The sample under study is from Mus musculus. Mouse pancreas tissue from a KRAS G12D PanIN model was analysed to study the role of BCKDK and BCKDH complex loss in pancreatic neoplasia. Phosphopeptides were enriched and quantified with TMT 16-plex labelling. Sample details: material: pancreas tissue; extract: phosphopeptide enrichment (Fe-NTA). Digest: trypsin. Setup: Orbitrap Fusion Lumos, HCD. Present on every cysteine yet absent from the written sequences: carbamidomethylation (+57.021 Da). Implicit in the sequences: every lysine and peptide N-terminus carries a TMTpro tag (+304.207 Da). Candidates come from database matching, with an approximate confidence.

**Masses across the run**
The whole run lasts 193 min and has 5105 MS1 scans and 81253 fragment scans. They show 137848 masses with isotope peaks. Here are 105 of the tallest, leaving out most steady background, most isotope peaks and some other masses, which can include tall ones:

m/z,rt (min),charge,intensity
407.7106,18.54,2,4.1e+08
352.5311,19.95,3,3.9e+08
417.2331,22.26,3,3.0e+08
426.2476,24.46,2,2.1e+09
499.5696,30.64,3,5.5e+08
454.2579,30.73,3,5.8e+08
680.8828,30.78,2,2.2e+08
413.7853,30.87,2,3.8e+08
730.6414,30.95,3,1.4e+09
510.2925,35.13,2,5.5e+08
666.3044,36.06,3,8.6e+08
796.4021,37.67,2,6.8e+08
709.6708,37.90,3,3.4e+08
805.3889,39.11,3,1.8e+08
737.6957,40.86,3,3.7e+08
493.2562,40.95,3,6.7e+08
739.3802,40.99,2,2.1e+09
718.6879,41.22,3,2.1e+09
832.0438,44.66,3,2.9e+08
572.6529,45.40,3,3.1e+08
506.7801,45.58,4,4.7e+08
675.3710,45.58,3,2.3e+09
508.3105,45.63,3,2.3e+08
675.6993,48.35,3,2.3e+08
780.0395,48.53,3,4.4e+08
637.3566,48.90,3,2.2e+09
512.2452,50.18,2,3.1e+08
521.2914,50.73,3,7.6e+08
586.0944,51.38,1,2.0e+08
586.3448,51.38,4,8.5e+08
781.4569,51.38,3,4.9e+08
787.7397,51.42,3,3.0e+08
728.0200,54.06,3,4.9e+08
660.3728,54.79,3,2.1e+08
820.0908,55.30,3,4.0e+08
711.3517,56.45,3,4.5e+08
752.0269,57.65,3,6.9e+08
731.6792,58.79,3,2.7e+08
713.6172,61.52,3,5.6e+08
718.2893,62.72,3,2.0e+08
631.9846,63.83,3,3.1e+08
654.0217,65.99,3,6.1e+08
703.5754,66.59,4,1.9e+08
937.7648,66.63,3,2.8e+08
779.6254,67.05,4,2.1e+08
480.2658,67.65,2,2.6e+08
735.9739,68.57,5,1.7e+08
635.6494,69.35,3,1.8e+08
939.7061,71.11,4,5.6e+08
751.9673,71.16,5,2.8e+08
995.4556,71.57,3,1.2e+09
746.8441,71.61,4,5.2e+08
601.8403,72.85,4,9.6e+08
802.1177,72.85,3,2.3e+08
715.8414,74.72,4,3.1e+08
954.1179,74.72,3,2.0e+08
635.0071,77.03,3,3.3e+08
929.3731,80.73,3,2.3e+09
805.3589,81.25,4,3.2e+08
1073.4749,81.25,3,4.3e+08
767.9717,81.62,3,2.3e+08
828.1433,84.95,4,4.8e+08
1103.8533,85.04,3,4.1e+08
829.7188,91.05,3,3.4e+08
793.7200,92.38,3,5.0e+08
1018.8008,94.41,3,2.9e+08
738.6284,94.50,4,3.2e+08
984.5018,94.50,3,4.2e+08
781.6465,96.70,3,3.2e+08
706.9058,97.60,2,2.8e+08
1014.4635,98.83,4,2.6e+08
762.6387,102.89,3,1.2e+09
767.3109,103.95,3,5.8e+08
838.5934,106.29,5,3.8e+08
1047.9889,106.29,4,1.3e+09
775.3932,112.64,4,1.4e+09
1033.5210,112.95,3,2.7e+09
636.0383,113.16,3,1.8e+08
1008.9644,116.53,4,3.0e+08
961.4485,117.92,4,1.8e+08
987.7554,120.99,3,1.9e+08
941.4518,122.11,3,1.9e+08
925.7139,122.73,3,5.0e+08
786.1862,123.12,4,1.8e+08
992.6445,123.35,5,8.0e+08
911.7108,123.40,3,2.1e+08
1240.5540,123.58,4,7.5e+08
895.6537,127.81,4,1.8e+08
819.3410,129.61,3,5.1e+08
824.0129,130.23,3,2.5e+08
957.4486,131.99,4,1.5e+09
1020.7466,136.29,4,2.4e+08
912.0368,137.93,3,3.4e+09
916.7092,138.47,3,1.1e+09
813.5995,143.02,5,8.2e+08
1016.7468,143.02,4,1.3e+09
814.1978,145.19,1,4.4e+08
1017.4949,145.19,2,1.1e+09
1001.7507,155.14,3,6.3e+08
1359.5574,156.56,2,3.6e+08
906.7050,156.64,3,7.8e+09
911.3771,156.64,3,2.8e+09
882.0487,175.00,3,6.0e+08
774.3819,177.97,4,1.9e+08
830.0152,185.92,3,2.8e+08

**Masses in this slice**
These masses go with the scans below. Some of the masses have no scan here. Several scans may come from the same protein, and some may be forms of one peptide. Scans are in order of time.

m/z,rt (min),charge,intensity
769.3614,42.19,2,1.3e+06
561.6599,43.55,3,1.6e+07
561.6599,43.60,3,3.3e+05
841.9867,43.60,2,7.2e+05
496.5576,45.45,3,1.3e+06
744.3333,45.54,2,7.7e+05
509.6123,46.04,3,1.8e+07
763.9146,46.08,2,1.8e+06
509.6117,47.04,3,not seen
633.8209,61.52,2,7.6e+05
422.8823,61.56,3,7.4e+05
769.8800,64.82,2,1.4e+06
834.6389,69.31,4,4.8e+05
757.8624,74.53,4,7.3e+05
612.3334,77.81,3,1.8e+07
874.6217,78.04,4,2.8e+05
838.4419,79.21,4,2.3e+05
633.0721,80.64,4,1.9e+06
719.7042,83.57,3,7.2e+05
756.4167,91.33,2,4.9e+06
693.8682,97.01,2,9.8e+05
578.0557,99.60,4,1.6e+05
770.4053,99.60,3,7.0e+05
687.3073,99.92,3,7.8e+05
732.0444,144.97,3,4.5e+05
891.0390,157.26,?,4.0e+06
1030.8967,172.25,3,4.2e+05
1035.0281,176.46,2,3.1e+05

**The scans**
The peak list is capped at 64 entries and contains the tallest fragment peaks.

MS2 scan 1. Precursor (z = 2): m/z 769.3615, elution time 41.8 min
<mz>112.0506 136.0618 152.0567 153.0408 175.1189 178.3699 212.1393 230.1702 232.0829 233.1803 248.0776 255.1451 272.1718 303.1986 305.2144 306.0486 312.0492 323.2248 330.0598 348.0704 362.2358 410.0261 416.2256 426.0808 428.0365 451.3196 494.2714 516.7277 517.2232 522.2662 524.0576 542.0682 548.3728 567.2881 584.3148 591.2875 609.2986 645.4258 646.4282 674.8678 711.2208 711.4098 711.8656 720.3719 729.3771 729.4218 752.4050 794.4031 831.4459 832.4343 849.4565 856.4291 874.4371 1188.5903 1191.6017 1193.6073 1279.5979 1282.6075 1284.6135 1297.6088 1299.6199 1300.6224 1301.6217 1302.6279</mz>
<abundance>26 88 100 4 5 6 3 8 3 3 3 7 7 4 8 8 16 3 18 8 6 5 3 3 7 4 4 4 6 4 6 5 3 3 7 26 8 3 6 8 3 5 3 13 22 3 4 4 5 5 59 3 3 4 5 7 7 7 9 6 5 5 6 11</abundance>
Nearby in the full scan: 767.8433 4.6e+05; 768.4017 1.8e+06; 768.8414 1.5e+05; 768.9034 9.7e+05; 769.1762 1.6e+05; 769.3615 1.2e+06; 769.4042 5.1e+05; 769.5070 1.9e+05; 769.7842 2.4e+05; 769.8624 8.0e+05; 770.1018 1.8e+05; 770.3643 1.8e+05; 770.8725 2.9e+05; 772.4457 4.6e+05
Matched peaks: y(9) 849.4565 | b(3)-H3PO4 591.2875 | prec-H3PO4^2 720.3719 | cleaved tag 305.2144 | y(6) 584.3148 | y(2)-NH3 255.1451 | y(2) 272.1718 | b(1) 362.2358 | y(1) 175.1189 | y(9)-H2O 831.4459 | y(9)-NH3 832.4343 | b(2) 522.2662 | a(2) 494.2714 | y(8) 752.4050 | y(4) 416.2256 | y(6)-NH3 567.2881 | b(6)-H3PO4 856.4291
Proposed peptide: GCS[+79.9663]PPAPAGSPR (high, 99%)
From: Protein FAM117A (Fam117a, Q7TNF9)

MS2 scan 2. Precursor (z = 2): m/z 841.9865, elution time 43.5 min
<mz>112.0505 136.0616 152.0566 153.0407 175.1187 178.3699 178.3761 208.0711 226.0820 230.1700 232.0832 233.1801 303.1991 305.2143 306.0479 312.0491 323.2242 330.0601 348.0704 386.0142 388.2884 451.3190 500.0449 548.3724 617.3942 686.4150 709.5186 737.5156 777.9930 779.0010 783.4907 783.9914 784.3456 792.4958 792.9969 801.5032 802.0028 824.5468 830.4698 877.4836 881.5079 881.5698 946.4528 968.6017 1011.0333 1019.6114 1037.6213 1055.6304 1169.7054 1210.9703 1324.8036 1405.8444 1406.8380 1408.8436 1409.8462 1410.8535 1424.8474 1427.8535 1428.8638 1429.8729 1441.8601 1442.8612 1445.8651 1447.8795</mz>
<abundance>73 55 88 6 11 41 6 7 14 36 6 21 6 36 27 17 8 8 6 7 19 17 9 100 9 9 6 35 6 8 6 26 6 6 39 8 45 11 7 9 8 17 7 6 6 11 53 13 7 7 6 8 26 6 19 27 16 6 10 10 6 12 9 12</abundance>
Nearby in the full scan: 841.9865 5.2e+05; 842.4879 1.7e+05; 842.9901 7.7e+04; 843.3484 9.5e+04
Matched peaks: y(2) 548.3724 | b(5)-H3PO4 1037.6213 | prec-H3PO4^2 792.9969 | cleaved tag 305.2143 | b(1) 737.5156 | y(1) 451.3190 | b(3) 881.5698 | b(2) 824.5468 | y(3)-H3PO4 617.3942 | y(6) 946.4528 | b(4) 968.6017 | a(1) 709.5186
Proposed peptide: KSGSS[+79.9663]PK (high, 99%)
From: Bcl-2-associated transcription factor 1 (Bclaf1, Q8K019)

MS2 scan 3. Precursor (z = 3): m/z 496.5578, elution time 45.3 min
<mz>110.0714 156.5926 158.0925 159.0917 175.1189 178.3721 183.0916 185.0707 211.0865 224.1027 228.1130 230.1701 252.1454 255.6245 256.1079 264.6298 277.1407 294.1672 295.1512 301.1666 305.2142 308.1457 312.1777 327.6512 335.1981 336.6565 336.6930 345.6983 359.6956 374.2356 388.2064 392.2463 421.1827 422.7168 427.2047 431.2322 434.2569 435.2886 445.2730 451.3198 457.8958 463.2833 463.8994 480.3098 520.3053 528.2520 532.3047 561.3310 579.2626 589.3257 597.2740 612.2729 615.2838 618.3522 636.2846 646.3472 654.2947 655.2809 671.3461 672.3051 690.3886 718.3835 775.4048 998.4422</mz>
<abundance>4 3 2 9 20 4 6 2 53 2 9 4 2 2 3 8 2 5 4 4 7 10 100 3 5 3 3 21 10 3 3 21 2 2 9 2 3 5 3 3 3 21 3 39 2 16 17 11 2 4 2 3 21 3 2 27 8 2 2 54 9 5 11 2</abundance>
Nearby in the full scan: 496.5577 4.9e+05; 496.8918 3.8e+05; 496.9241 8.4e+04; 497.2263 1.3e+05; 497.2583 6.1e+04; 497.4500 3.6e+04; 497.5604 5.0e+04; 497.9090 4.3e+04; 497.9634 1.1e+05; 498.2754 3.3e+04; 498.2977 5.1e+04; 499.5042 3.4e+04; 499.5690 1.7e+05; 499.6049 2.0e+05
Matched peaks: y(2) 312.1777 | y(6) 672.3051 | b(1) 392.2463 | y(5) 615.2838 | b(2) 463.2833 | y(1) 175.1189 | b(3)-H3PO4 532.3047 | y(4) 528.2520 | b(5)-H3PO4 775.4048 | y(5)^2 308.1457 | immonium W 159.0917 | y(3) 427.2047 | y(6)-H2O 654.2947 | y(4)^2 264.6298 | cleaved tag 305.2142 | b(4)-H3PO4 718.3835 | a(2) 435.2886 | y(2)-H2O 294.1672 | immonium H 110.0714 | y(2)-NH3 295.1512 | y(2)^2 156.5926 | y(6)^2 336.6565 | b(3)-H2O 612.2729 | prec-H3PO4^3 463.8994 | y(6)-H2O^2 327.6512 | b(2)-H2O 445.2730 | y(7)-NH3^2 421.1827 | y(4)-H2O^2 255.6245 | y(5)-H2O 597.2740 | y(6)-NH3 655.2809 | y(9)-H3PO4 998.4422 | y(1)-NH3 158.0925
Proposed peptide: SAS[+79.9663]WGSTDHR (high, 99%)
From: Protein FAM117A (Fam117a, Q7TNF9)

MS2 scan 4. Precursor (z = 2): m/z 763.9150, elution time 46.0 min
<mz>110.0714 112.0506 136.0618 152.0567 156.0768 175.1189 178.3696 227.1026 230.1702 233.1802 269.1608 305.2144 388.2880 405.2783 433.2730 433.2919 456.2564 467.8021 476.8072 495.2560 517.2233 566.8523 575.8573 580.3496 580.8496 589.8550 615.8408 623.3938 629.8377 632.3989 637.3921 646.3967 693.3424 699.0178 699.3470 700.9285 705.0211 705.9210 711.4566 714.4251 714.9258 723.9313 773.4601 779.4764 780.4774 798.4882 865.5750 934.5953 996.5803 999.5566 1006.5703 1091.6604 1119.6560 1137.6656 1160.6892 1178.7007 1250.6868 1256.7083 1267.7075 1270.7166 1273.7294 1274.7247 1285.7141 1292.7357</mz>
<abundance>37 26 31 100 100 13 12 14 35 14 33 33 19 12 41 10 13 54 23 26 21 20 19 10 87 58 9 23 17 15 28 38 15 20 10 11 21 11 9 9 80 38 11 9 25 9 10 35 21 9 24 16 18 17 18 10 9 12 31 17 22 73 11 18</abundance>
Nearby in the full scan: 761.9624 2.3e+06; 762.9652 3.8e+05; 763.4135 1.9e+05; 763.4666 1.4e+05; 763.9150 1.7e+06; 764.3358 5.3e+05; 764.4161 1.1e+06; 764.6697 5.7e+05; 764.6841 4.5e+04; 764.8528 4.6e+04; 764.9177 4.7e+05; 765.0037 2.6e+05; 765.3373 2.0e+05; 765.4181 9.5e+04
Matched peaks: y(1) 156.0768 | b(5)-H3PO4^2 580.8496 | prec-H3PO4^2 714.9258 | b(1) 433.2730 | immonium H 110.0714 | b(3)-H3PO4 934.5953 | y(2) 269.1608 | cleaved tag 305.2144 | b(6)-H3PO4^2 637.3921 | y(4) 495.2560 | y(6)-H3PO4 996.5803 | b(5)-H3PO4 1160.6892 | b(5)^2 629.8377 | a(1) 405.2783 | b(2) 865.5750
Proposed peptide: QKS[+79.9663]PEIH (high, 99%)
From: Bcl-2-associated transcription factor 1 (Bclaf1, Q8K019)

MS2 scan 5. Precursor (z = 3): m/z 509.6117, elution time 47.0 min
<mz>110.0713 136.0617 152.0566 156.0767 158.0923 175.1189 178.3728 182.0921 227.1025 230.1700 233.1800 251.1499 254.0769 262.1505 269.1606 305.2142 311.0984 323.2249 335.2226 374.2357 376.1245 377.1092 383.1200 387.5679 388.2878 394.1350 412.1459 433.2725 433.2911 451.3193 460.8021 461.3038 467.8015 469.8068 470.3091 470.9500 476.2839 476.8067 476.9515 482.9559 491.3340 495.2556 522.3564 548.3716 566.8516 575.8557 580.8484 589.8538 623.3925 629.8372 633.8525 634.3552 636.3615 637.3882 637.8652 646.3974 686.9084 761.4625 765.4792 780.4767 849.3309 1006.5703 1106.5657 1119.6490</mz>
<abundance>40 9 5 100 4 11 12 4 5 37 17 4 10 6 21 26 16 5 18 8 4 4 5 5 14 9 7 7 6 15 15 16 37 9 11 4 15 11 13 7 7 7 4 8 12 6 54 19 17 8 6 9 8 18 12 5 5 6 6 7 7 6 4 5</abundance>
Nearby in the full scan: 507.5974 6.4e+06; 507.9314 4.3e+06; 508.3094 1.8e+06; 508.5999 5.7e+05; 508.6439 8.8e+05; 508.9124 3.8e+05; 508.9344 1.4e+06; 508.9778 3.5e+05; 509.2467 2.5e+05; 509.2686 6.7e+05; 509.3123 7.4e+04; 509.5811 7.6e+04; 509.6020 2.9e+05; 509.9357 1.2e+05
The same neutral mass as scan 4, in a different charge state. Shared peaks include that scan's b(1), b(5)^2, y(1), y(2) and y(4).
Matched peaks: y(1) 156.0767 | b(5)-H3PO4^2 580.8484 | immonium H 110.0713 | b(3)-H3PO4^2 467.8015 | cleaved tag 305.2142 | y(2) 269.1606 | b(6)-H3PO4^2 637.3882 | prec-H3PO4^3 476.9515 | b(5)^2 629.8372 | b(1) 433.2725 | y(4) 495.2556 | b(2)^2 433.2911 | y(2)-H2O 251.1499
Proposed peptide: QKS[+79.9663]PEIH (high, 99%)
From: Bcl-2-associated transcription factor 1 (Bclaf1, Q8K019)

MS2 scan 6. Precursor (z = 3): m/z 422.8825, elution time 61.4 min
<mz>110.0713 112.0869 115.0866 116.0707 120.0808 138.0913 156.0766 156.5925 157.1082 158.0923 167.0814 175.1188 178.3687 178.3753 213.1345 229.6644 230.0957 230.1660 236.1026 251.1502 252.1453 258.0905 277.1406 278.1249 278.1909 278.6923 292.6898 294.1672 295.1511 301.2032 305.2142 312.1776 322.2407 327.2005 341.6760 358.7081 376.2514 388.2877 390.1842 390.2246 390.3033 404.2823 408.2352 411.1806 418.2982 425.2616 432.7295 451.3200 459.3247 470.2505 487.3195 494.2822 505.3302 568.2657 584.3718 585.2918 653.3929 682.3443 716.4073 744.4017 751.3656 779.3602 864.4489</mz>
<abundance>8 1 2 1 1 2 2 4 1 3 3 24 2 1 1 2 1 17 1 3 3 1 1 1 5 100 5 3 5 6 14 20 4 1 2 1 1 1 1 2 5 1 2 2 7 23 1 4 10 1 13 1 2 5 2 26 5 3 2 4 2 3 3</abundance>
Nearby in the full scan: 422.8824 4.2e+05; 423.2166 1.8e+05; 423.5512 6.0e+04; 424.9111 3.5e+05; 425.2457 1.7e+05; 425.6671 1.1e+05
Matched peaks: b(2) 585.2918 | y(1) 175.1188 | y(3) 425.2616 | y(2) 312.1776 | cleaved tag 305.2142 | b(2)-H3PO4 487.3195 | immonium H 110.0713 | b(1) 418.2982 | y(2)-NH3 295.1511 | a(1) 390.3033 | y(4)-NH3 568.2657 | b(4)-H3PO4 744.4017 | y(2)^2 156.5925 | b(3) 682.3443 | int. LH 251.1502 | y(2)-H2O 294.1672 | y(1)-NH3 158.0923 | y(3)-NH3 408.2352 | y(5)^2 341.6760 | prec-H3PO4^3 390.2246 | b(3)-H3PO4 584.3718 | int. CLH 411.1806 | y(6)-H3PO4 751.3656 | y(1)-H2O 157.1082 | int. PC-CO 230.0957 | y(3)^2 213.1345 | int. PC 258.0905 | immonium R-NH3 112.0869
Proposed peptide: LS[+79.9663]PCLHR (high, 99%)
From: Protein FAM117A (Fam117a, Q7TNF9)

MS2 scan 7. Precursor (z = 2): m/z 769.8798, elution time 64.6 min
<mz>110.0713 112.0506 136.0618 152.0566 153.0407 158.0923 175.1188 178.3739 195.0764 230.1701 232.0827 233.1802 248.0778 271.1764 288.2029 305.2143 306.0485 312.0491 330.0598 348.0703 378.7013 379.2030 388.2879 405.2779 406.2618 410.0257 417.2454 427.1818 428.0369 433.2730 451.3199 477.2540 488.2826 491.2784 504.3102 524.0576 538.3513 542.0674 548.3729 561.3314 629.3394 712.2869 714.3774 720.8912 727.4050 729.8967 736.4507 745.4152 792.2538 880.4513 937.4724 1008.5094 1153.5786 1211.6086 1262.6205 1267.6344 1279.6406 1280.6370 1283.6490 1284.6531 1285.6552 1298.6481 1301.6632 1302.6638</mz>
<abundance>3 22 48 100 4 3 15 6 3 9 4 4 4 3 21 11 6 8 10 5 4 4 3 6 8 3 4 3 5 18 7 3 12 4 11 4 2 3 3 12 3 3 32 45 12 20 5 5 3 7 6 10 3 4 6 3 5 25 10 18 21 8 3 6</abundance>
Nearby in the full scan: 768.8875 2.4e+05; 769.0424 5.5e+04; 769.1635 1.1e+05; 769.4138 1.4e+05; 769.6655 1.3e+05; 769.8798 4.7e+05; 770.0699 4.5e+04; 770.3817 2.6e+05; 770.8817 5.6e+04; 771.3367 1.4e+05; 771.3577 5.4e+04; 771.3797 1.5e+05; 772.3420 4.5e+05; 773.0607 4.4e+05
Matched peaks: prec-H3PO4^2 720.8912 | y(6) 714.3774 | y(2) 288.2029 | b(1) 433.2730 | y(1) 175.1188 | b(5)-H3PO4 727.4050 | b(3) 561.3314 | y(4) 488.2826 | b(2) 504.3102 | cleaved tag 305.2143 | y(10)-H3PO4 1008.5094 | y(8)-H3PO4 880.4513 | a(1) 405.2779 | y(9)-H3PO4 937.4724 | y(3) 417.2454 | int. PEAE 427.1818 | b(9)-H3PO4 1153.5786 | y(2)-NH3 271.1764 | y(1)-NH3 158.0923
Proposed peptide: QAGPS[+79.9663]PEAELR (high, 99%)
From: Ribosome biogenesis regulatory protein homolog (Rrs1, Q9CYH6)

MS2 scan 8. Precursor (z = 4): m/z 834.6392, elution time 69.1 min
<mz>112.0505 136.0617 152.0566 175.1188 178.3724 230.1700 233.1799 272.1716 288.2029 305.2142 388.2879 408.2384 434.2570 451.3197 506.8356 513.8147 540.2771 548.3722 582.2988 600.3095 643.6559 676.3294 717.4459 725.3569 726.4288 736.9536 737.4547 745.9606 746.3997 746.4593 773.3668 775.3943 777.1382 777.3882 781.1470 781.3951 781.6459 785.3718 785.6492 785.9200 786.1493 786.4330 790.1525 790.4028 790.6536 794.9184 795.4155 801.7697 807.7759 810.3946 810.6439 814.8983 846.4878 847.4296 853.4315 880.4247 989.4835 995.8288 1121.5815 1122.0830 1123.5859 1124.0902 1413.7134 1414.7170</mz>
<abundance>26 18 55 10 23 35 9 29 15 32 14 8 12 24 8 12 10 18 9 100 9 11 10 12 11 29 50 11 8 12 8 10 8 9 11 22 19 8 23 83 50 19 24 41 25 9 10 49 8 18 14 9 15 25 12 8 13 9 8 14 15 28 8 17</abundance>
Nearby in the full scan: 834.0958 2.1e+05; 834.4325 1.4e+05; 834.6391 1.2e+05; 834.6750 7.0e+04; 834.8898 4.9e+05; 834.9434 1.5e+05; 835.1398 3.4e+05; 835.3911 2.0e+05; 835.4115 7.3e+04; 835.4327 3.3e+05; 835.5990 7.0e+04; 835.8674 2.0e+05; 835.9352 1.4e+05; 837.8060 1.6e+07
Matched peaks: y(6) 600.3095 | cleaved tag 305.2142 | b(12)-NH3^2 847.4296 | b(4)-NH3 781.3951 | y(1) 175.1188 | b(7)-H2O^2 540.2771 | y(6)-H2O 582.2988 | b(5)-H3PO4^2 408.2384
Proposed peptide: ARS[+79.9663]VDALDDINRPGSTESGRSS[+79.9663]PPSSGR (low, 40%); ARS[+79.9663]VDALDDINRPGSTESGRS[+79.9663]SPPSSGR (very low, 5%)
From: Lipolysis-stimulated lipoprotein receptor (Lsr, Q99KG5), if the peptide is right

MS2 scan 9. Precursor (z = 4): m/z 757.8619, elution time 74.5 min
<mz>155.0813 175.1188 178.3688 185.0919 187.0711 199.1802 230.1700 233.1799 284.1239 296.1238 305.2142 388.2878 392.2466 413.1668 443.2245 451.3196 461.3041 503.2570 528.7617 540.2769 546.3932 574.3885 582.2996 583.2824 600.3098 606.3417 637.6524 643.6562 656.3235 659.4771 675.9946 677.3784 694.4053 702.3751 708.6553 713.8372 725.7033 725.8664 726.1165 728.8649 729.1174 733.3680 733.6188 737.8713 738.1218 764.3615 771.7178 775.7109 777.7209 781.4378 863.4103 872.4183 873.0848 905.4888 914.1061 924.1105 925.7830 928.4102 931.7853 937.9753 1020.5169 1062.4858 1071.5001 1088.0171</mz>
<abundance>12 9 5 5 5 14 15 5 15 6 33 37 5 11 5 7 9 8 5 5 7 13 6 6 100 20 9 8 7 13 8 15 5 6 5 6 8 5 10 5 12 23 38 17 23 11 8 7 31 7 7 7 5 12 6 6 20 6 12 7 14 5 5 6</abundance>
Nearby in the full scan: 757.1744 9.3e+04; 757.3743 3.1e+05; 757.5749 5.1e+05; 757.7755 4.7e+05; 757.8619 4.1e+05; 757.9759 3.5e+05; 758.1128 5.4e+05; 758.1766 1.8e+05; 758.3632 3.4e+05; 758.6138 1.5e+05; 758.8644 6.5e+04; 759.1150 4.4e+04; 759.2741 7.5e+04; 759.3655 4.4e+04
Matched peaks: y(6) 600.3098 | prec-H3PO4^4 M+1 733.6188 | cleaved tag 305.2142 | prec-H3PO4^4 733.3680 | b(3) 606.3417 | b(4) 677.3784 | b(7) 1020.5169 | b(6) 905.4888 | y(16)-H3PO4^2 764.3615 | y(1) 175.1188 | b(18)^3 725.7033 | y(5) 503.2570 | b(15)^2 937.9753 | y(6)-H2O 582.2996 | b(10)^2 702.3751 | y(6)-NH3 583.2824 | y(11)-H3PO4^2 528.7617 | b(1) 392.2466 | y(20)^3 708.6553 | y(20)^2 1062.4858
Proposed peptide: SVDALDDINRPGSTESGRSS[+79.9663]PPSSGR (low, 60%); SVDALDDINRPGSTESGRS[+79.9663]SPPSSGR (very low, 15%); SVDALDDINRPGSTES[+79.9663]GRSSPPSSGR (very low, 10%)
From: Lipolysis-stimulated lipoprotein receptor (Lsr, Q99KG5)

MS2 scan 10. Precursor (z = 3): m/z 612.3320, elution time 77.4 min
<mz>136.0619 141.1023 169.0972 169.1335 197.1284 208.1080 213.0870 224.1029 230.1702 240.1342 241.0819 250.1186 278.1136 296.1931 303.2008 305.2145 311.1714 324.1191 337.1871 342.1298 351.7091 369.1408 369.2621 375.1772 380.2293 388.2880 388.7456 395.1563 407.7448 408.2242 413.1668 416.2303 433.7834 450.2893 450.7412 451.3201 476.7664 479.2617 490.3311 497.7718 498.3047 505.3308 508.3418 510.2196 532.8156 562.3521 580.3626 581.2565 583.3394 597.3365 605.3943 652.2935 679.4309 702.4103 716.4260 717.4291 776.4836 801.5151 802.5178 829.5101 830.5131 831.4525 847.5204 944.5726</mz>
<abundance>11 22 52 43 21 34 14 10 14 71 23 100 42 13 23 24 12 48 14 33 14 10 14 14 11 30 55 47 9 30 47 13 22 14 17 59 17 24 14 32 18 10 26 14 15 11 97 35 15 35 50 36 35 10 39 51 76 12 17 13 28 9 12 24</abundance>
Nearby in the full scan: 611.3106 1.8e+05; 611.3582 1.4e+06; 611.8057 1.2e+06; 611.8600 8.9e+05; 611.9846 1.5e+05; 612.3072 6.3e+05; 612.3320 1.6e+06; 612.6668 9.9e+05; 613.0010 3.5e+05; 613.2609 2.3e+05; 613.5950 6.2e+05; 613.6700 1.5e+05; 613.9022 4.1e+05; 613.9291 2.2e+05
Matched peaks: y(1) 451.3201 | y(3) 605.3943 | y(2) 508.3418 | cleaved tag 305.2145 | y(3)^2 303.2008 | y(2)-H2O 490.3311 | y(5)-H2O 801.5151 | b(4)-H3PO4 702.4103 | b(2) 505.3308 | b(5)-H3PO4 831.4525
Proposed peptide: TVS[+79.9663]QESLTPGK (medium, 75%)
From: Nexilin (Nexn, Q7TPW1), if the peptide is right

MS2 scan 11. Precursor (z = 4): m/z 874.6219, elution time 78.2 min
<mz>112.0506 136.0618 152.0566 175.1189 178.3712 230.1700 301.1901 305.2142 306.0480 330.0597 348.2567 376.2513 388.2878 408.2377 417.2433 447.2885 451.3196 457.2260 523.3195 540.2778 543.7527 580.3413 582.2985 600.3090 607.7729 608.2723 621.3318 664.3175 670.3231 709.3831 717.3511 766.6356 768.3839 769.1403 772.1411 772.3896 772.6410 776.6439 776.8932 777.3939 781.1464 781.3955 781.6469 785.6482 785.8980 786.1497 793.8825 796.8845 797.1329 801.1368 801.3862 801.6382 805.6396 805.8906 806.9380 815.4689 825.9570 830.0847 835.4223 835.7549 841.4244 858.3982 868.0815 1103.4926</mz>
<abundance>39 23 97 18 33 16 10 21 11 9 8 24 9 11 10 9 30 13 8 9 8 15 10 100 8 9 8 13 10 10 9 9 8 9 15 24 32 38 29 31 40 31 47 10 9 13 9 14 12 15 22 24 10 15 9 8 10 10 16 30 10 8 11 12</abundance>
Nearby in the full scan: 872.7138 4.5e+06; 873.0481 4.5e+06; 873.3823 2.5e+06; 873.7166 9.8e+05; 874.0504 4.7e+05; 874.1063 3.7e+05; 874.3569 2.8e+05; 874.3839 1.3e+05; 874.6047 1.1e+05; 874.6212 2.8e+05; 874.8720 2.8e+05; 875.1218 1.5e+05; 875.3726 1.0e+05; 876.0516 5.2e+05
Matched peaks: y(6) 600.3090 | b(4)-NH3 781.3955 | b(1) 376.2513 | cleaved tag 305.2142 | y(1) 175.1189 | b(5)^2 457.2260 | b(9)^2 664.3175 | b(5)-H3PO4^2 408.2377 | y(6)-H2O 582.2985 | b(3)-H3PO4^2 301.1901 | b(12)-H3PO4^2 806.9380 | b(7)-H2O^2 540.2778 | a(1) 348.2567 | b(5)-H3PO4 815.4689
Proposed peptide: ARS[+79.9663]VDALDDINRPGS[+79.9663]TES[+79.9663]GRSS[+79.9663]PPSSGR (very low, 20%); ARS[+79.9663]VDALDDINRPGSTES[+79.9663]GRS[+79.9663]S[+79.9663]PPSSGR (very low, 15%); ARS[+79.9663]VDALDDINRPGS[+79.9663]TESGRS[+79.9663]S[+79.9663]PPSSGR (very low, 15%); ARS[+79.9663]VDALDDINRPGST[+79.9663]ES[+79.9663]GRSS[+79.9663]PPSSGR (very low, 10%)
From: Lipolysis-stimulated lipoprotein receptor (Lsr, Q99KG5), if the peptide is right

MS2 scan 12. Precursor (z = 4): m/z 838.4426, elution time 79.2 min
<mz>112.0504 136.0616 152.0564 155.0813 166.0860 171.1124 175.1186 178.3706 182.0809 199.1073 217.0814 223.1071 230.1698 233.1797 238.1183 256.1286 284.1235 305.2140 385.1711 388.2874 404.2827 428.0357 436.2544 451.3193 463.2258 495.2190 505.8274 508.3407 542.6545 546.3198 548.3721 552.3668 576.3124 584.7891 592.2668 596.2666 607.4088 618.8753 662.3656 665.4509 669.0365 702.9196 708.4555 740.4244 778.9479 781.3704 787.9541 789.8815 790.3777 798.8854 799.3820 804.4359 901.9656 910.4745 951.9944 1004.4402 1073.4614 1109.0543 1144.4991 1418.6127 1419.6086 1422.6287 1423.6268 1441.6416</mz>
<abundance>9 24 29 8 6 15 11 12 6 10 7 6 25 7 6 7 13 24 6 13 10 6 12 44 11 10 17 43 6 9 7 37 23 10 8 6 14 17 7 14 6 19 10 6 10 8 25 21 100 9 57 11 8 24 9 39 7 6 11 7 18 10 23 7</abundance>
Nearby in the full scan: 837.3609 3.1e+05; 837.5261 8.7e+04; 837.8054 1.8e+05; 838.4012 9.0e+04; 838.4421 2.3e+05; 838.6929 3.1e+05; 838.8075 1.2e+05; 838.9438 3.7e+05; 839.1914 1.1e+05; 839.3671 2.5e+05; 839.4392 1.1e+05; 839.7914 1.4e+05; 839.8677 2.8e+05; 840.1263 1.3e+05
Matched peaks: y(1) 451.3193 | y(2) 508.3407 | b(10)-H3PO4^2 787.9541 | cleaved tag 305.2140 | b(8)^2 702.9196 | b(4)^2 505.8274 | b(6)^2 618.8753 | y(3) 607.4088 | y(4) 708.4555
Proposed peptide: SSVKPEPAST[+79.9663]PPQGSMANSTTVGK (low, 55%); SSVKPEPAS[+79.9663]TPPQGSMANSTTVGK (very low, 25%)
From: Transcription initiation factor TFIID subunit 12 (Taf12, Q8VE65)

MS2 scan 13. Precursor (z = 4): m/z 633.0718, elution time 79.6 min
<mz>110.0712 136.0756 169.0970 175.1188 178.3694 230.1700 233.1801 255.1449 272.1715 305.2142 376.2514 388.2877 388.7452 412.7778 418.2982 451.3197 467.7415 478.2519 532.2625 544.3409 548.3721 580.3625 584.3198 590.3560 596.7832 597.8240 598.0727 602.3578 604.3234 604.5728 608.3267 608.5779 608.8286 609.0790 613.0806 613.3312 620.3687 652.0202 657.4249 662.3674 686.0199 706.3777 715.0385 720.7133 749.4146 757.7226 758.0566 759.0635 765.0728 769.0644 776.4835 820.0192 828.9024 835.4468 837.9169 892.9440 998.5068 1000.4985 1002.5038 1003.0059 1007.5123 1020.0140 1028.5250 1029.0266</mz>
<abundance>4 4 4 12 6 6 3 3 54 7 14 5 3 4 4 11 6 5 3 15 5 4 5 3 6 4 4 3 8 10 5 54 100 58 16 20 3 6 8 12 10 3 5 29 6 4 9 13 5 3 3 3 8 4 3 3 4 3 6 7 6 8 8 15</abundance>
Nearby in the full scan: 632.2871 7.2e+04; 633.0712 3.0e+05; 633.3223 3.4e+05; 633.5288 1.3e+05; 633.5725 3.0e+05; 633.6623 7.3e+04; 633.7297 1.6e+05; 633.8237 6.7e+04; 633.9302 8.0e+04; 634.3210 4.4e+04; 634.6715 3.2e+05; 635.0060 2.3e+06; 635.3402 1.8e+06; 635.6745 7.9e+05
Matched peaks: prec-H3PO4^4 M+1 608.8286 | prec-H3PO4^4 M+2 609.0790 | y(2) 272.1715 | prec-H3PO4^4 608.5779 | y(17)-H3PO4^2 M+1 1029.0266 | b(3) 544.3409 | b(1) 376.2514 | y(1) 175.1188 | b(4) 657.4249 | y(17)-H3PO4^2 1028.5250 | cleaved tag 305.2142 | b(14)^3 652.0202 | y(9)-H3PO4^2 596.7832 | y(7)-H3PO4^2 467.7415 | b(11)^2 749.4146 | y(4)-H3PO4 478.2519 | immonium H 110.0712 | y(2)-NH3 255.1449 | b(9)^2 620.3687 | y(8)-H3PO4^2 532.2625
Proposed peptide: APALTPIRDEEWNRHS[+79.9663]PR (high, 99%)
From: Lipolysis-stimulated lipoprotein receptor (Lsr, Q99KG5)

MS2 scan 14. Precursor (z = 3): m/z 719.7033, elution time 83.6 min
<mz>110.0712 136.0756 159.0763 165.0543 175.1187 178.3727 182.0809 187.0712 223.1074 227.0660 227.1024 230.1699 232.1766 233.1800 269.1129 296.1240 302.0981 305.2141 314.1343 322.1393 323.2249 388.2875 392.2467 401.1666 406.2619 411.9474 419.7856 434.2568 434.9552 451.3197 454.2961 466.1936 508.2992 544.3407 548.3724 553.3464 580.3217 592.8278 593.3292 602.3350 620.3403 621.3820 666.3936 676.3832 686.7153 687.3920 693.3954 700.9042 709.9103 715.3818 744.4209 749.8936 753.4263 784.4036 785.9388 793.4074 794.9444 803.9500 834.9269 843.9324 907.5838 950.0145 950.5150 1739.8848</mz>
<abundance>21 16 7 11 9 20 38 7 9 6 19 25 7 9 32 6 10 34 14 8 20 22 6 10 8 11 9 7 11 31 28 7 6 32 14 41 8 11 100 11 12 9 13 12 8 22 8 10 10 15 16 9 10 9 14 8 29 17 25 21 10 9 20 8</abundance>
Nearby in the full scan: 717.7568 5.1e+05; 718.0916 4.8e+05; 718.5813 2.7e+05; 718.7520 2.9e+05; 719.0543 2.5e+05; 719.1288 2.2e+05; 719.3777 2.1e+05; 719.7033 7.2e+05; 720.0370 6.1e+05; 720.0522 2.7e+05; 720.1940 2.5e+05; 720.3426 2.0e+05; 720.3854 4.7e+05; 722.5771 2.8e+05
Matched peaks: b(5)-H2O^2 593.3292 | b(5)-H3PO4^2 553.3464 | y(1) 182.0809 | cleaved tag 305.2141 | y(2) 269.1129 | b(3)-H3PO4^2 454.2961 | b(10)-H2O^2 843.9324 | b(10)-H3PO4^2 803.9500 | immonium Y 136.0756 | b(7)^2 715.3818 | int. PES 314.1343 | b(7)-H3PO4^2 666.3936 | b(5)^2 602.3350 | b(9)-H3PO4^2 753.4263 | b(8)-H3PO4^2 709.9103 | int. PESS 401.1666 | b(3)-H3PO4 907.5838 | b(2)^2 419.7856 | b(8)-H2O^2 749.8936 | y(3)-H2O 322.1393 | b(9)-H2O^2 793.4074 | b(1) 406.2619 | int. PES-H2O 296.1240
Proposed peptide: TKS[+79.9663]PTPESSTIASY (fairly high, 95%)
From: Pleckstrin homology domain containing, family A member 5 (Plekha5, E9Q6H8)

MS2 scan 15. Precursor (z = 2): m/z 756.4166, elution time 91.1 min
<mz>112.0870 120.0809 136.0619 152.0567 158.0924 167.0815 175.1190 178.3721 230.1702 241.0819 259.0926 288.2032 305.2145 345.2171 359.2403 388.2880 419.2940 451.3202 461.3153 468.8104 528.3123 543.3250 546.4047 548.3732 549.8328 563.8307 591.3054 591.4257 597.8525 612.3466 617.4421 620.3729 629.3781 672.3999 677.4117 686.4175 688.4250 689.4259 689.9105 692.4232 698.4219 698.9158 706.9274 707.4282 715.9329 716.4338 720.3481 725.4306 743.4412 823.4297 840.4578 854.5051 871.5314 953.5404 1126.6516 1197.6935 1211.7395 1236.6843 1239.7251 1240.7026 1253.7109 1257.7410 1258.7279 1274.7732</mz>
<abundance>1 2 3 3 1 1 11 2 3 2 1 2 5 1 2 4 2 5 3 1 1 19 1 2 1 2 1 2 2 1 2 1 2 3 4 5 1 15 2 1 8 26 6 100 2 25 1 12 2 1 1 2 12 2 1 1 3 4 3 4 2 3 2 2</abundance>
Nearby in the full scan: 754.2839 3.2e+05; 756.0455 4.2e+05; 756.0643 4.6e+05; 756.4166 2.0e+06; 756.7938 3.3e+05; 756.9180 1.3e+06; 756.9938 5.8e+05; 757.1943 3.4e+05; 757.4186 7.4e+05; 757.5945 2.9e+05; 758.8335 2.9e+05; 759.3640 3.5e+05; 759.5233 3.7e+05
Matched peaks: prec-H3PO4^2 707.4282 | y(5) 543.3250 | b(3) 689.4259 | b(5)-H3PO4 871.5314 | y(7)-H3PO4 725.4306 | y(1) 175.1190 | cleaved tag 305.2145 | b(1) 461.3153 | b(3)-NH3 672.3999 | b(8)-H3PO4^2 563.8307 | y(9)-H3PO4 953.5404 | y(3) 359.2403 | y(2) 288.2032 | b(9)-H3PO4^2 620.3729 | y(6)-H3PO4 612.3466 | y(8)-H3PO4 840.4578 | a(2) 546.4047 | b(8)-H3PO4 1126.6516 | y(1)-NH3 158.0924 | immonium R-NH3 112.0870 | b(7)-H3PO4^2 528.3123
Proposed peptide: RIDIS[+79.9663]PSALR (high, 99%)
From: Bcl-2-associated transcription factor 1 (Bclaf1, Q8K019)

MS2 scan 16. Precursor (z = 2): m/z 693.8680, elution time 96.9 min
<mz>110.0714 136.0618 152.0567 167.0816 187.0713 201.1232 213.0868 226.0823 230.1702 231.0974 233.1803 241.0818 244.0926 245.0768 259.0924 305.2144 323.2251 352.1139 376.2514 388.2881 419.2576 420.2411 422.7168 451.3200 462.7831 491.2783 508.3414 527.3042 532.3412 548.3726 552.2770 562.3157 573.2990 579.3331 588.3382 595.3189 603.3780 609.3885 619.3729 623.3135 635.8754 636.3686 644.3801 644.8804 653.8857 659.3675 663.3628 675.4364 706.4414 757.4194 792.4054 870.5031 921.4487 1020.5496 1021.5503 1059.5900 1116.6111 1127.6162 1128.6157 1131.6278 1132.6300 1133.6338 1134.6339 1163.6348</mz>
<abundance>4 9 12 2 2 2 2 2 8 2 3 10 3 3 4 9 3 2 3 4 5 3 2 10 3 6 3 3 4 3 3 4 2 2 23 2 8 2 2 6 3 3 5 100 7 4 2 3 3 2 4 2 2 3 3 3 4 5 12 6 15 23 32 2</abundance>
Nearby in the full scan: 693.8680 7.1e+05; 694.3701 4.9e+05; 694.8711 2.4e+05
Matched peaks: prec-H3PO4^2 644.8804 | cleaved tag 305.2144 | b(3) 603.3780 | b(1) 419.2576 | b(2) 532.3412 | b(6)-H2O 1021.5503 | y(7)-H3PO4 757.4194 | y(5)-H3PO4 573.2990 | b(8)-H3PO4^2 579.3331 | y(2)-H2O 201.1232 | y(8)-H3PO4 870.5031
Proposed peptide: NLALS[+79.9663]RESL (low, 45%); NLALSRES[+79.9663]L (very low, 30%)
From: Lipolysis-stimulated lipoprotein receptor (Lsr, Q99KG5), if the peptide is right

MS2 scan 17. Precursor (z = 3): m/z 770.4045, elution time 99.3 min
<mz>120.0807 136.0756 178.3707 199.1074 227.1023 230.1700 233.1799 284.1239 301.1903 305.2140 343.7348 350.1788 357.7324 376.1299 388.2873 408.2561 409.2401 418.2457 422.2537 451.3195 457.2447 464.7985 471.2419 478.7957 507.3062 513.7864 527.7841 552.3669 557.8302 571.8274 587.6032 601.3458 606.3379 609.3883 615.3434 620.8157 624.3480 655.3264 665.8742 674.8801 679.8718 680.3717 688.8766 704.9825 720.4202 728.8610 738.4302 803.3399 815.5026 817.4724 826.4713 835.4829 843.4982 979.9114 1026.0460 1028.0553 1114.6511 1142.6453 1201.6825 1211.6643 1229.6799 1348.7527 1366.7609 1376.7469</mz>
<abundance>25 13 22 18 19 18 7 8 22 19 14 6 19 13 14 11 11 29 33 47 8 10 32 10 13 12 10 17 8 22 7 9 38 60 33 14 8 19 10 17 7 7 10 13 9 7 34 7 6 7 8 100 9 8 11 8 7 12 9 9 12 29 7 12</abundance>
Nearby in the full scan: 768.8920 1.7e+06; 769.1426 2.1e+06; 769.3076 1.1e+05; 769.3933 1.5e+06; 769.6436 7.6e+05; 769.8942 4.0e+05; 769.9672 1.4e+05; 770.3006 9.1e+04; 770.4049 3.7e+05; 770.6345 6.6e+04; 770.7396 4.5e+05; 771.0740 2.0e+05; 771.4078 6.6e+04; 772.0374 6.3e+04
Matched peaks: y(5) 835.4829 | y(3) 609.3883 | y(1) 451.3195 | y(4) 738.4302 | b(5)-H3PO4^2 422.2537 | b(9)-H3PO4^2 615.3434 | b(5)^2 471.2419 | y(5)^2 418.2457 | immonium F 120.0807 | b(8)-H3PO4^2 571.8274 | b(3)-H3PO4^2 301.1903 | b(9)-H2O^2 655.3264 | cleaved tag 305.2140 | int. PE 227.1023 | b(4)-H3PO4^2 357.7324 | int. PE-CO 199.1074 | y(2) 552.3669 | b(8)^2 620.8157 | b(7)-H3PO4^2 507.3062 | b(9)-H3PO4 1229.6799 | b(8)-H3PO4 1142.6453 | b(10)-H3PO4 1376.7469 | y(5)-H2O^2 409.2401 | b(6)^2 527.7841 | b(10)-H3PO4^2 688.8766 | b(6)-H3PO4^2 478.7957 | y(4)-H2O 720.4202 | b(5)-H3PO4 843.4982 | int. PEG 284.1239 | b(10)-H2O^2 728.8610 | y(5)-H2O 817.4724 | b(3)^2 350.1788
Proposed peptide: RAS[+79.9663]LEIGESFPEGTK (high, 99%)
From: Unconventional myosin-IXb (Myo9b, Q9QY06)

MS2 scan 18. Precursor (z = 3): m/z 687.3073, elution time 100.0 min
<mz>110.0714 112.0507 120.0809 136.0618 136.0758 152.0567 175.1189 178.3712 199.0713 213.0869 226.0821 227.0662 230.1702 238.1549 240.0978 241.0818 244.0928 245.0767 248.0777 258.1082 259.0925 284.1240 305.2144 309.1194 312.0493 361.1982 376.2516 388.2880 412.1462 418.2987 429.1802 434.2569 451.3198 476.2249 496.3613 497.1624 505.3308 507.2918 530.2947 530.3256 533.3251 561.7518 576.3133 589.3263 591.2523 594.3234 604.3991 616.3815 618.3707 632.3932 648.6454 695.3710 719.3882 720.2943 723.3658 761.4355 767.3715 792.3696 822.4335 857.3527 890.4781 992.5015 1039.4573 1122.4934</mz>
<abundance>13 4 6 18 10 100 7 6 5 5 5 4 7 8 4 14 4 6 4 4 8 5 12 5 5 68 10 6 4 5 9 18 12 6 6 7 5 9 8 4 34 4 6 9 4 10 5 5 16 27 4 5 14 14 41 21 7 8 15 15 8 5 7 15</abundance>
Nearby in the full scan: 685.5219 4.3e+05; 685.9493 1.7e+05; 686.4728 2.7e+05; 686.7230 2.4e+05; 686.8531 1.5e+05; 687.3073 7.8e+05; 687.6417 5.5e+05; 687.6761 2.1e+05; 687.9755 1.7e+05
Matched peaks: y(2) 361.1982 | b(4) 723.3658 | y(6) 857.3527 | b(5) 822.4335 | y(5) 720.2943 | immonium H 110.0714 | cleaved tag 305.2144 | b(1) 376.2516 | b(3) 594.3234 | b(2) 507.2918 | y(6)^2 429.1802 | y(1) 175.1189 | int. EVTS[+79.9663] 497.1624 | y(8)-H3PO4 1039.4573 | b(3)-H2O 576.3133 | y(3) 476.2249 | a(4) 695.3710 | b(7)-H3PO4 992.5015 | y(4) 591.2523
Proposed peptide: AMSEVTS[+79.9663]LHEDDWR (fairly high, 95%); AMSEVT[+79.9663]SLHEDDWR (very low, 5%)
From: Lipolysis-stimulated lipoprotein receptor (Lsr, Q99KG5)

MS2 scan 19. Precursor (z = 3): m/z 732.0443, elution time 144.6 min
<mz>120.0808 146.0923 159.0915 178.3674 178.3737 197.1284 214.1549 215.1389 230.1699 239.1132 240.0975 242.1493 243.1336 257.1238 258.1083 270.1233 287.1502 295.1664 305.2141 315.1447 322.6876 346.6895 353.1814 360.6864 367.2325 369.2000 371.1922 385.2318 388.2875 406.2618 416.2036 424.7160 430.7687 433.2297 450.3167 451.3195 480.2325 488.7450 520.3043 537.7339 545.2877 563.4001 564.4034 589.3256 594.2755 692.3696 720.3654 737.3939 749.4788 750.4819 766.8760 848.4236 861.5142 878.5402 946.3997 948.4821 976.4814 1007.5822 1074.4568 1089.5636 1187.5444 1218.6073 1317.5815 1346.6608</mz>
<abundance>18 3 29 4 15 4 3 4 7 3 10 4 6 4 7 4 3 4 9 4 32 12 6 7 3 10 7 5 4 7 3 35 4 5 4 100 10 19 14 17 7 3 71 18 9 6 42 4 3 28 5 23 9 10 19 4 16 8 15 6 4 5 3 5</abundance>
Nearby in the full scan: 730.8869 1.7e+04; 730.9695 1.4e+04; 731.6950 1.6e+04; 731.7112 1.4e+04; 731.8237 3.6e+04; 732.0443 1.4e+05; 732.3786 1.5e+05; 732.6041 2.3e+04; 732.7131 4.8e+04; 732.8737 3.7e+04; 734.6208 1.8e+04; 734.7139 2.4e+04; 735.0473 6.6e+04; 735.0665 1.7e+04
Matched peaks: y(1) 451.3195 | y(2) 564.4034 | b(4)-H3PO4 720.3654 | immonium W 159.0915 | y(3) 750.4819 | b(5)-H3PO4 848.4236 | b(5) 946.3997 | b(3)-H3PO4 589.3256 | b(6)-H3PO4 976.4814 | b(6) 1074.4568 | b(2) 520.3043 | int. EQ-H2O 240.0975 | y(4) 878.5402 | y(4)-NH3 861.5142 | cleaved tag 305.2141 | y(5) 1007.5822 | int. QLE 371.1922 | int. EQ 258.1083 | b(1) 406.2618 | int. LE 243.1336 | int. QLE-H2O 353.1814 | b(7)-H3PO4 1089.5636 | b(8)-H3PO4 1218.6073 | b(9)-H3PO4 1346.6608 | int. LE-CO 215.1389 | b(7) 1187.5444 | int. QQ 257.1238 | int. QW 315.1447 | int. QL 242.1493 | int. QW-CO 287.1502 | y(3)-NH3^2 367.2325 | int. QL-CO 214.1549
Proposed peptide: TNS[+79.9663]MQQLEQWIK (high, 99%)
From: Pleckstrin homology domain containing, family A member 5 (Plekha5, E9Q6H8)

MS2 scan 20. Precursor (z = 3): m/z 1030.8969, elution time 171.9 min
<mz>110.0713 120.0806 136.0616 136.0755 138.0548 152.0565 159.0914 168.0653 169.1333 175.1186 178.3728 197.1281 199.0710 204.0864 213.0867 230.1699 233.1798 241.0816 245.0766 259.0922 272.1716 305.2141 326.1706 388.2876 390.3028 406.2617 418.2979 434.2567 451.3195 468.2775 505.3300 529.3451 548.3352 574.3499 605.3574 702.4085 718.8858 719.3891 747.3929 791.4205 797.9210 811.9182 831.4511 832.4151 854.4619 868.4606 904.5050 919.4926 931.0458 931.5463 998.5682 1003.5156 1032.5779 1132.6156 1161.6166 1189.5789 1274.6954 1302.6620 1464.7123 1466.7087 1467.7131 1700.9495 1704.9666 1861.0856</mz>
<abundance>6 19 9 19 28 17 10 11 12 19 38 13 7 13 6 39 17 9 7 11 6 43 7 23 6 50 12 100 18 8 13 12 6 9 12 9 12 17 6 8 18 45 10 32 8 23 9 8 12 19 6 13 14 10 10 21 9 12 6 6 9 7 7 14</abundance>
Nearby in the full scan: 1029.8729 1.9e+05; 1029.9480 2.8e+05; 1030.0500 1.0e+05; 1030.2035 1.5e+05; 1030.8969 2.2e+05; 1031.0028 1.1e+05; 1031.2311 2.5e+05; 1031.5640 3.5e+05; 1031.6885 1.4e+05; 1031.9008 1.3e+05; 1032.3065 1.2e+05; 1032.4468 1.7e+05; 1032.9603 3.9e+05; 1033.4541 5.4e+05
Matched peaks: b(1) 406.2617 | cleaved tag 305.2141 | immonium F 120.0806 | y(13)^2 M+1 931.5463 | y(1) 175.1186 | y(8) 1032.5779 | y(13) 1861.0856 | b(2) 505.3300 | y(13)^2 931.0458 | y(4) 529.3451 | y(9) 1161.6166 | b(8)-H3PO4 1132.6156 | b(5)-H3PO4 831.4511 | b(3)-H3PO4 574.3499 | b(4)-H3PO4 702.4085 | y(7) 919.4926
Proposed peptide: TVS[+79.9663]QESLTPGKLEINFEQLLR (fairly high, 90%); TVSQES[+79.9663]LTPGKLEINFEQLLR (very low, 5%)
From: Nexilin (Nexn, Q7TPW1)

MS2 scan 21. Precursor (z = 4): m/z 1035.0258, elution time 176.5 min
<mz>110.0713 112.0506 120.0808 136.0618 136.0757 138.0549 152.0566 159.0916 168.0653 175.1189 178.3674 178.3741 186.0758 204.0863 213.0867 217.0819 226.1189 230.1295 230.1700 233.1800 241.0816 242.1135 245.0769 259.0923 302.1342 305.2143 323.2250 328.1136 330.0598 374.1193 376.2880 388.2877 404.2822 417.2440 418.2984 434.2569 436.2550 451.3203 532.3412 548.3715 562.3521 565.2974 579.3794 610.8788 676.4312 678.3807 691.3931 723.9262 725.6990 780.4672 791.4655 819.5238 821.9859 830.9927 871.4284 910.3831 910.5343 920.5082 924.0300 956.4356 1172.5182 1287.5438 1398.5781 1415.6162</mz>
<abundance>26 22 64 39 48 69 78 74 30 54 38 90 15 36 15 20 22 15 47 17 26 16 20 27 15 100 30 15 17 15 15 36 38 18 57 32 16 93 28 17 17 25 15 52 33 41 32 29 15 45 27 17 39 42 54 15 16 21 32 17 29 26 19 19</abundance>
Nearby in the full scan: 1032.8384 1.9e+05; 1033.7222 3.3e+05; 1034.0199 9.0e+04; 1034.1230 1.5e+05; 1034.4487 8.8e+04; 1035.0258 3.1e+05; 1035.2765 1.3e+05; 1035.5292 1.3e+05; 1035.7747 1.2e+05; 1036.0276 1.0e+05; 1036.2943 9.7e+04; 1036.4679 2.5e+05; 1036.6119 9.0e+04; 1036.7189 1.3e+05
Matched peaks: cleaved tag 305.2143 | immonium W 159.0916 | immonium F 120.0808 | y(1) 175.1189 | y(6) 871.4284 | b(6)^2 610.8788 | immonium Y 136.0757 | b(9)^2 780.4672 | b(10)^2 830.9927 | b(10)-H2O^2 821.9859 | b(1) 404.2822 | b(4) 691.3931 | b(11)^2 924.0300 | y(9) 1172.5182 | b(8)^2 723.9262 | y(10) 1287.5438 | y(11)-NH3 1398.5781 | y(11) 1415.6162 | y(3) 417.2440 | b(3) 562.3521 | a(1) 376.2880
Proposed peptide: VTGEPKPEITWWFEGEILQDGEDYQYIER isolated at M+1 (high, 99%)
From: Nexilin (Nexn, Q7TPW1)

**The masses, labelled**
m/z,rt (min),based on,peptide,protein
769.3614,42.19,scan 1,GCS[+79.9663]PPAPAGSPR,Fam117a
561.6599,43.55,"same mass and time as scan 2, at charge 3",KSGSS[+79.9663]PK,Bclaf1
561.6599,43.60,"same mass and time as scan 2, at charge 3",KSGSS[+79.9663]PK,Bclaf1
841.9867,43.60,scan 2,KSGSS[+79.9663]PK,Bclaf1
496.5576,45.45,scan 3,SAS[+79.9663]WGSTDHR,Fam117a
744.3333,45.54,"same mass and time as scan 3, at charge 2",SAS[+79.9663]WGSTDHR,Fam117a
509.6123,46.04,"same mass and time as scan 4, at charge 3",QKS[+79.9663]PEIH,Bclaf1
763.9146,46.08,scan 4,QKS[+79.9663]PEIH,Bclaf1
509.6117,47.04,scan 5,QKS[+79.9663]PEIH,Bclaf1
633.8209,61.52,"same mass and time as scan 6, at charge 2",LS[+79.9663]PCLHR,Fam117a
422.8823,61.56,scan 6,LS[+79.9663]PCLHR,Fam117a
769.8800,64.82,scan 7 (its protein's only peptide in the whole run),QAGPS[+79.9663]PEAELR,Rrs1 (rests on one peptide)
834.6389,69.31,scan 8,ARS[+79.9663]VDALDDINRPGSTESGRSS[+79.9663]PPSSGR (only a guess),"Lsr, if the peptide is right"
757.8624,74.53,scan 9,SVDALDDINRPGSTESGRSS[+79.9663]PPSSGR (site uncertain),Lsr
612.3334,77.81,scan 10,TVS[+79.9663]QESLTPGK (uncertain),"Nexn, if the peptide is right"
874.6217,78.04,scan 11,ARS[+79.9663]VDALDDINRPGS[+79.9663]TES[+79.9663]GRSS[+79.9663]PPSSGR (only a guess),"Lsr, if the peptide is right"
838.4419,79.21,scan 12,SSVKPEPAST[+79.9663]PPQGSMANSTTVGK (site uncertain),Taf12
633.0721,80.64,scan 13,APALTPIRDEEWNRHS[+79.9663]PR,Lsr
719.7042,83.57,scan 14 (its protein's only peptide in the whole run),TKS[+79.9663]PTPESSTIASY,Plekha5 (rests on one peptide)
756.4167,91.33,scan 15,RIDIS[+79.9663]PSALR,Bclaf1
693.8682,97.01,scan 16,NLALS[+79.9663]RESL (only a guess),"Lsr, if the peptide is right"
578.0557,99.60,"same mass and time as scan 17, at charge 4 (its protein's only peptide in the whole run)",RAS[+79.9663]LEIGESFPEGTK,Myo9b (rests on one peptide)
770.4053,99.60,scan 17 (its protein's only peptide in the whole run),RAS[+79.9663]LEIGESFPEGTK,Myo9b (rests on one peptide)
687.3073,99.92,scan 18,AMSEVTS[+79.9663]LHEDDWR (site uncertain),Lsr
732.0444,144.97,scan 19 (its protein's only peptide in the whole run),TNS[+79.9663]MQQLEQWIK,Plekha5 (rests on one peptide)
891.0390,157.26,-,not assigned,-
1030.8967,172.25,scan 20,TVS[+79.9663]QESLTPGKLEINFEQLLR (site uncertain),Nexn
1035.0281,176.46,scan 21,VTGEPKPEITWWFEGEILQDGEDYQYIER isolated at M+1,Nexn

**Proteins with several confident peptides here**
- Scans 1, 3 and 6: 3 peptides of Protein FAM117A (Fam117a, Q7TNF9). These scans cover residues 27-38, 143-152 and 206-212 of its 451 residues.
- Scans 2, 4, 5 and 15: 3 peptides of Bcl-2-associated transcription factor 1 (Bclaf1, Q8K019). These scans cover residues 644-650, 652-661 and 879-885 of its 919 residues.
- Scans 9, 13 and 18: 3 peptides of Lipolysis-stimulated lipoprotein receptor (Lsr, Q99KG5). These scans cover residues 373-386, 392-409 and 436-461 of its 594 residues. Scans 8, 11 and 16 may belong here too.
- Scans 14 and 19: 2 peptides of Pleckstrin homology domain containing, family A member 5 (Plekha5, E9Q6H8). These scans cover residues 415-426 and 1018-1031 of its 1269 residues.
- Scans 20 and 21: 2 peptides of Nexilin (Nexn, Q7TPW1). These scans cover residues 294-314 and 536-564 of its 607 residues. Scan 10 may belong here too.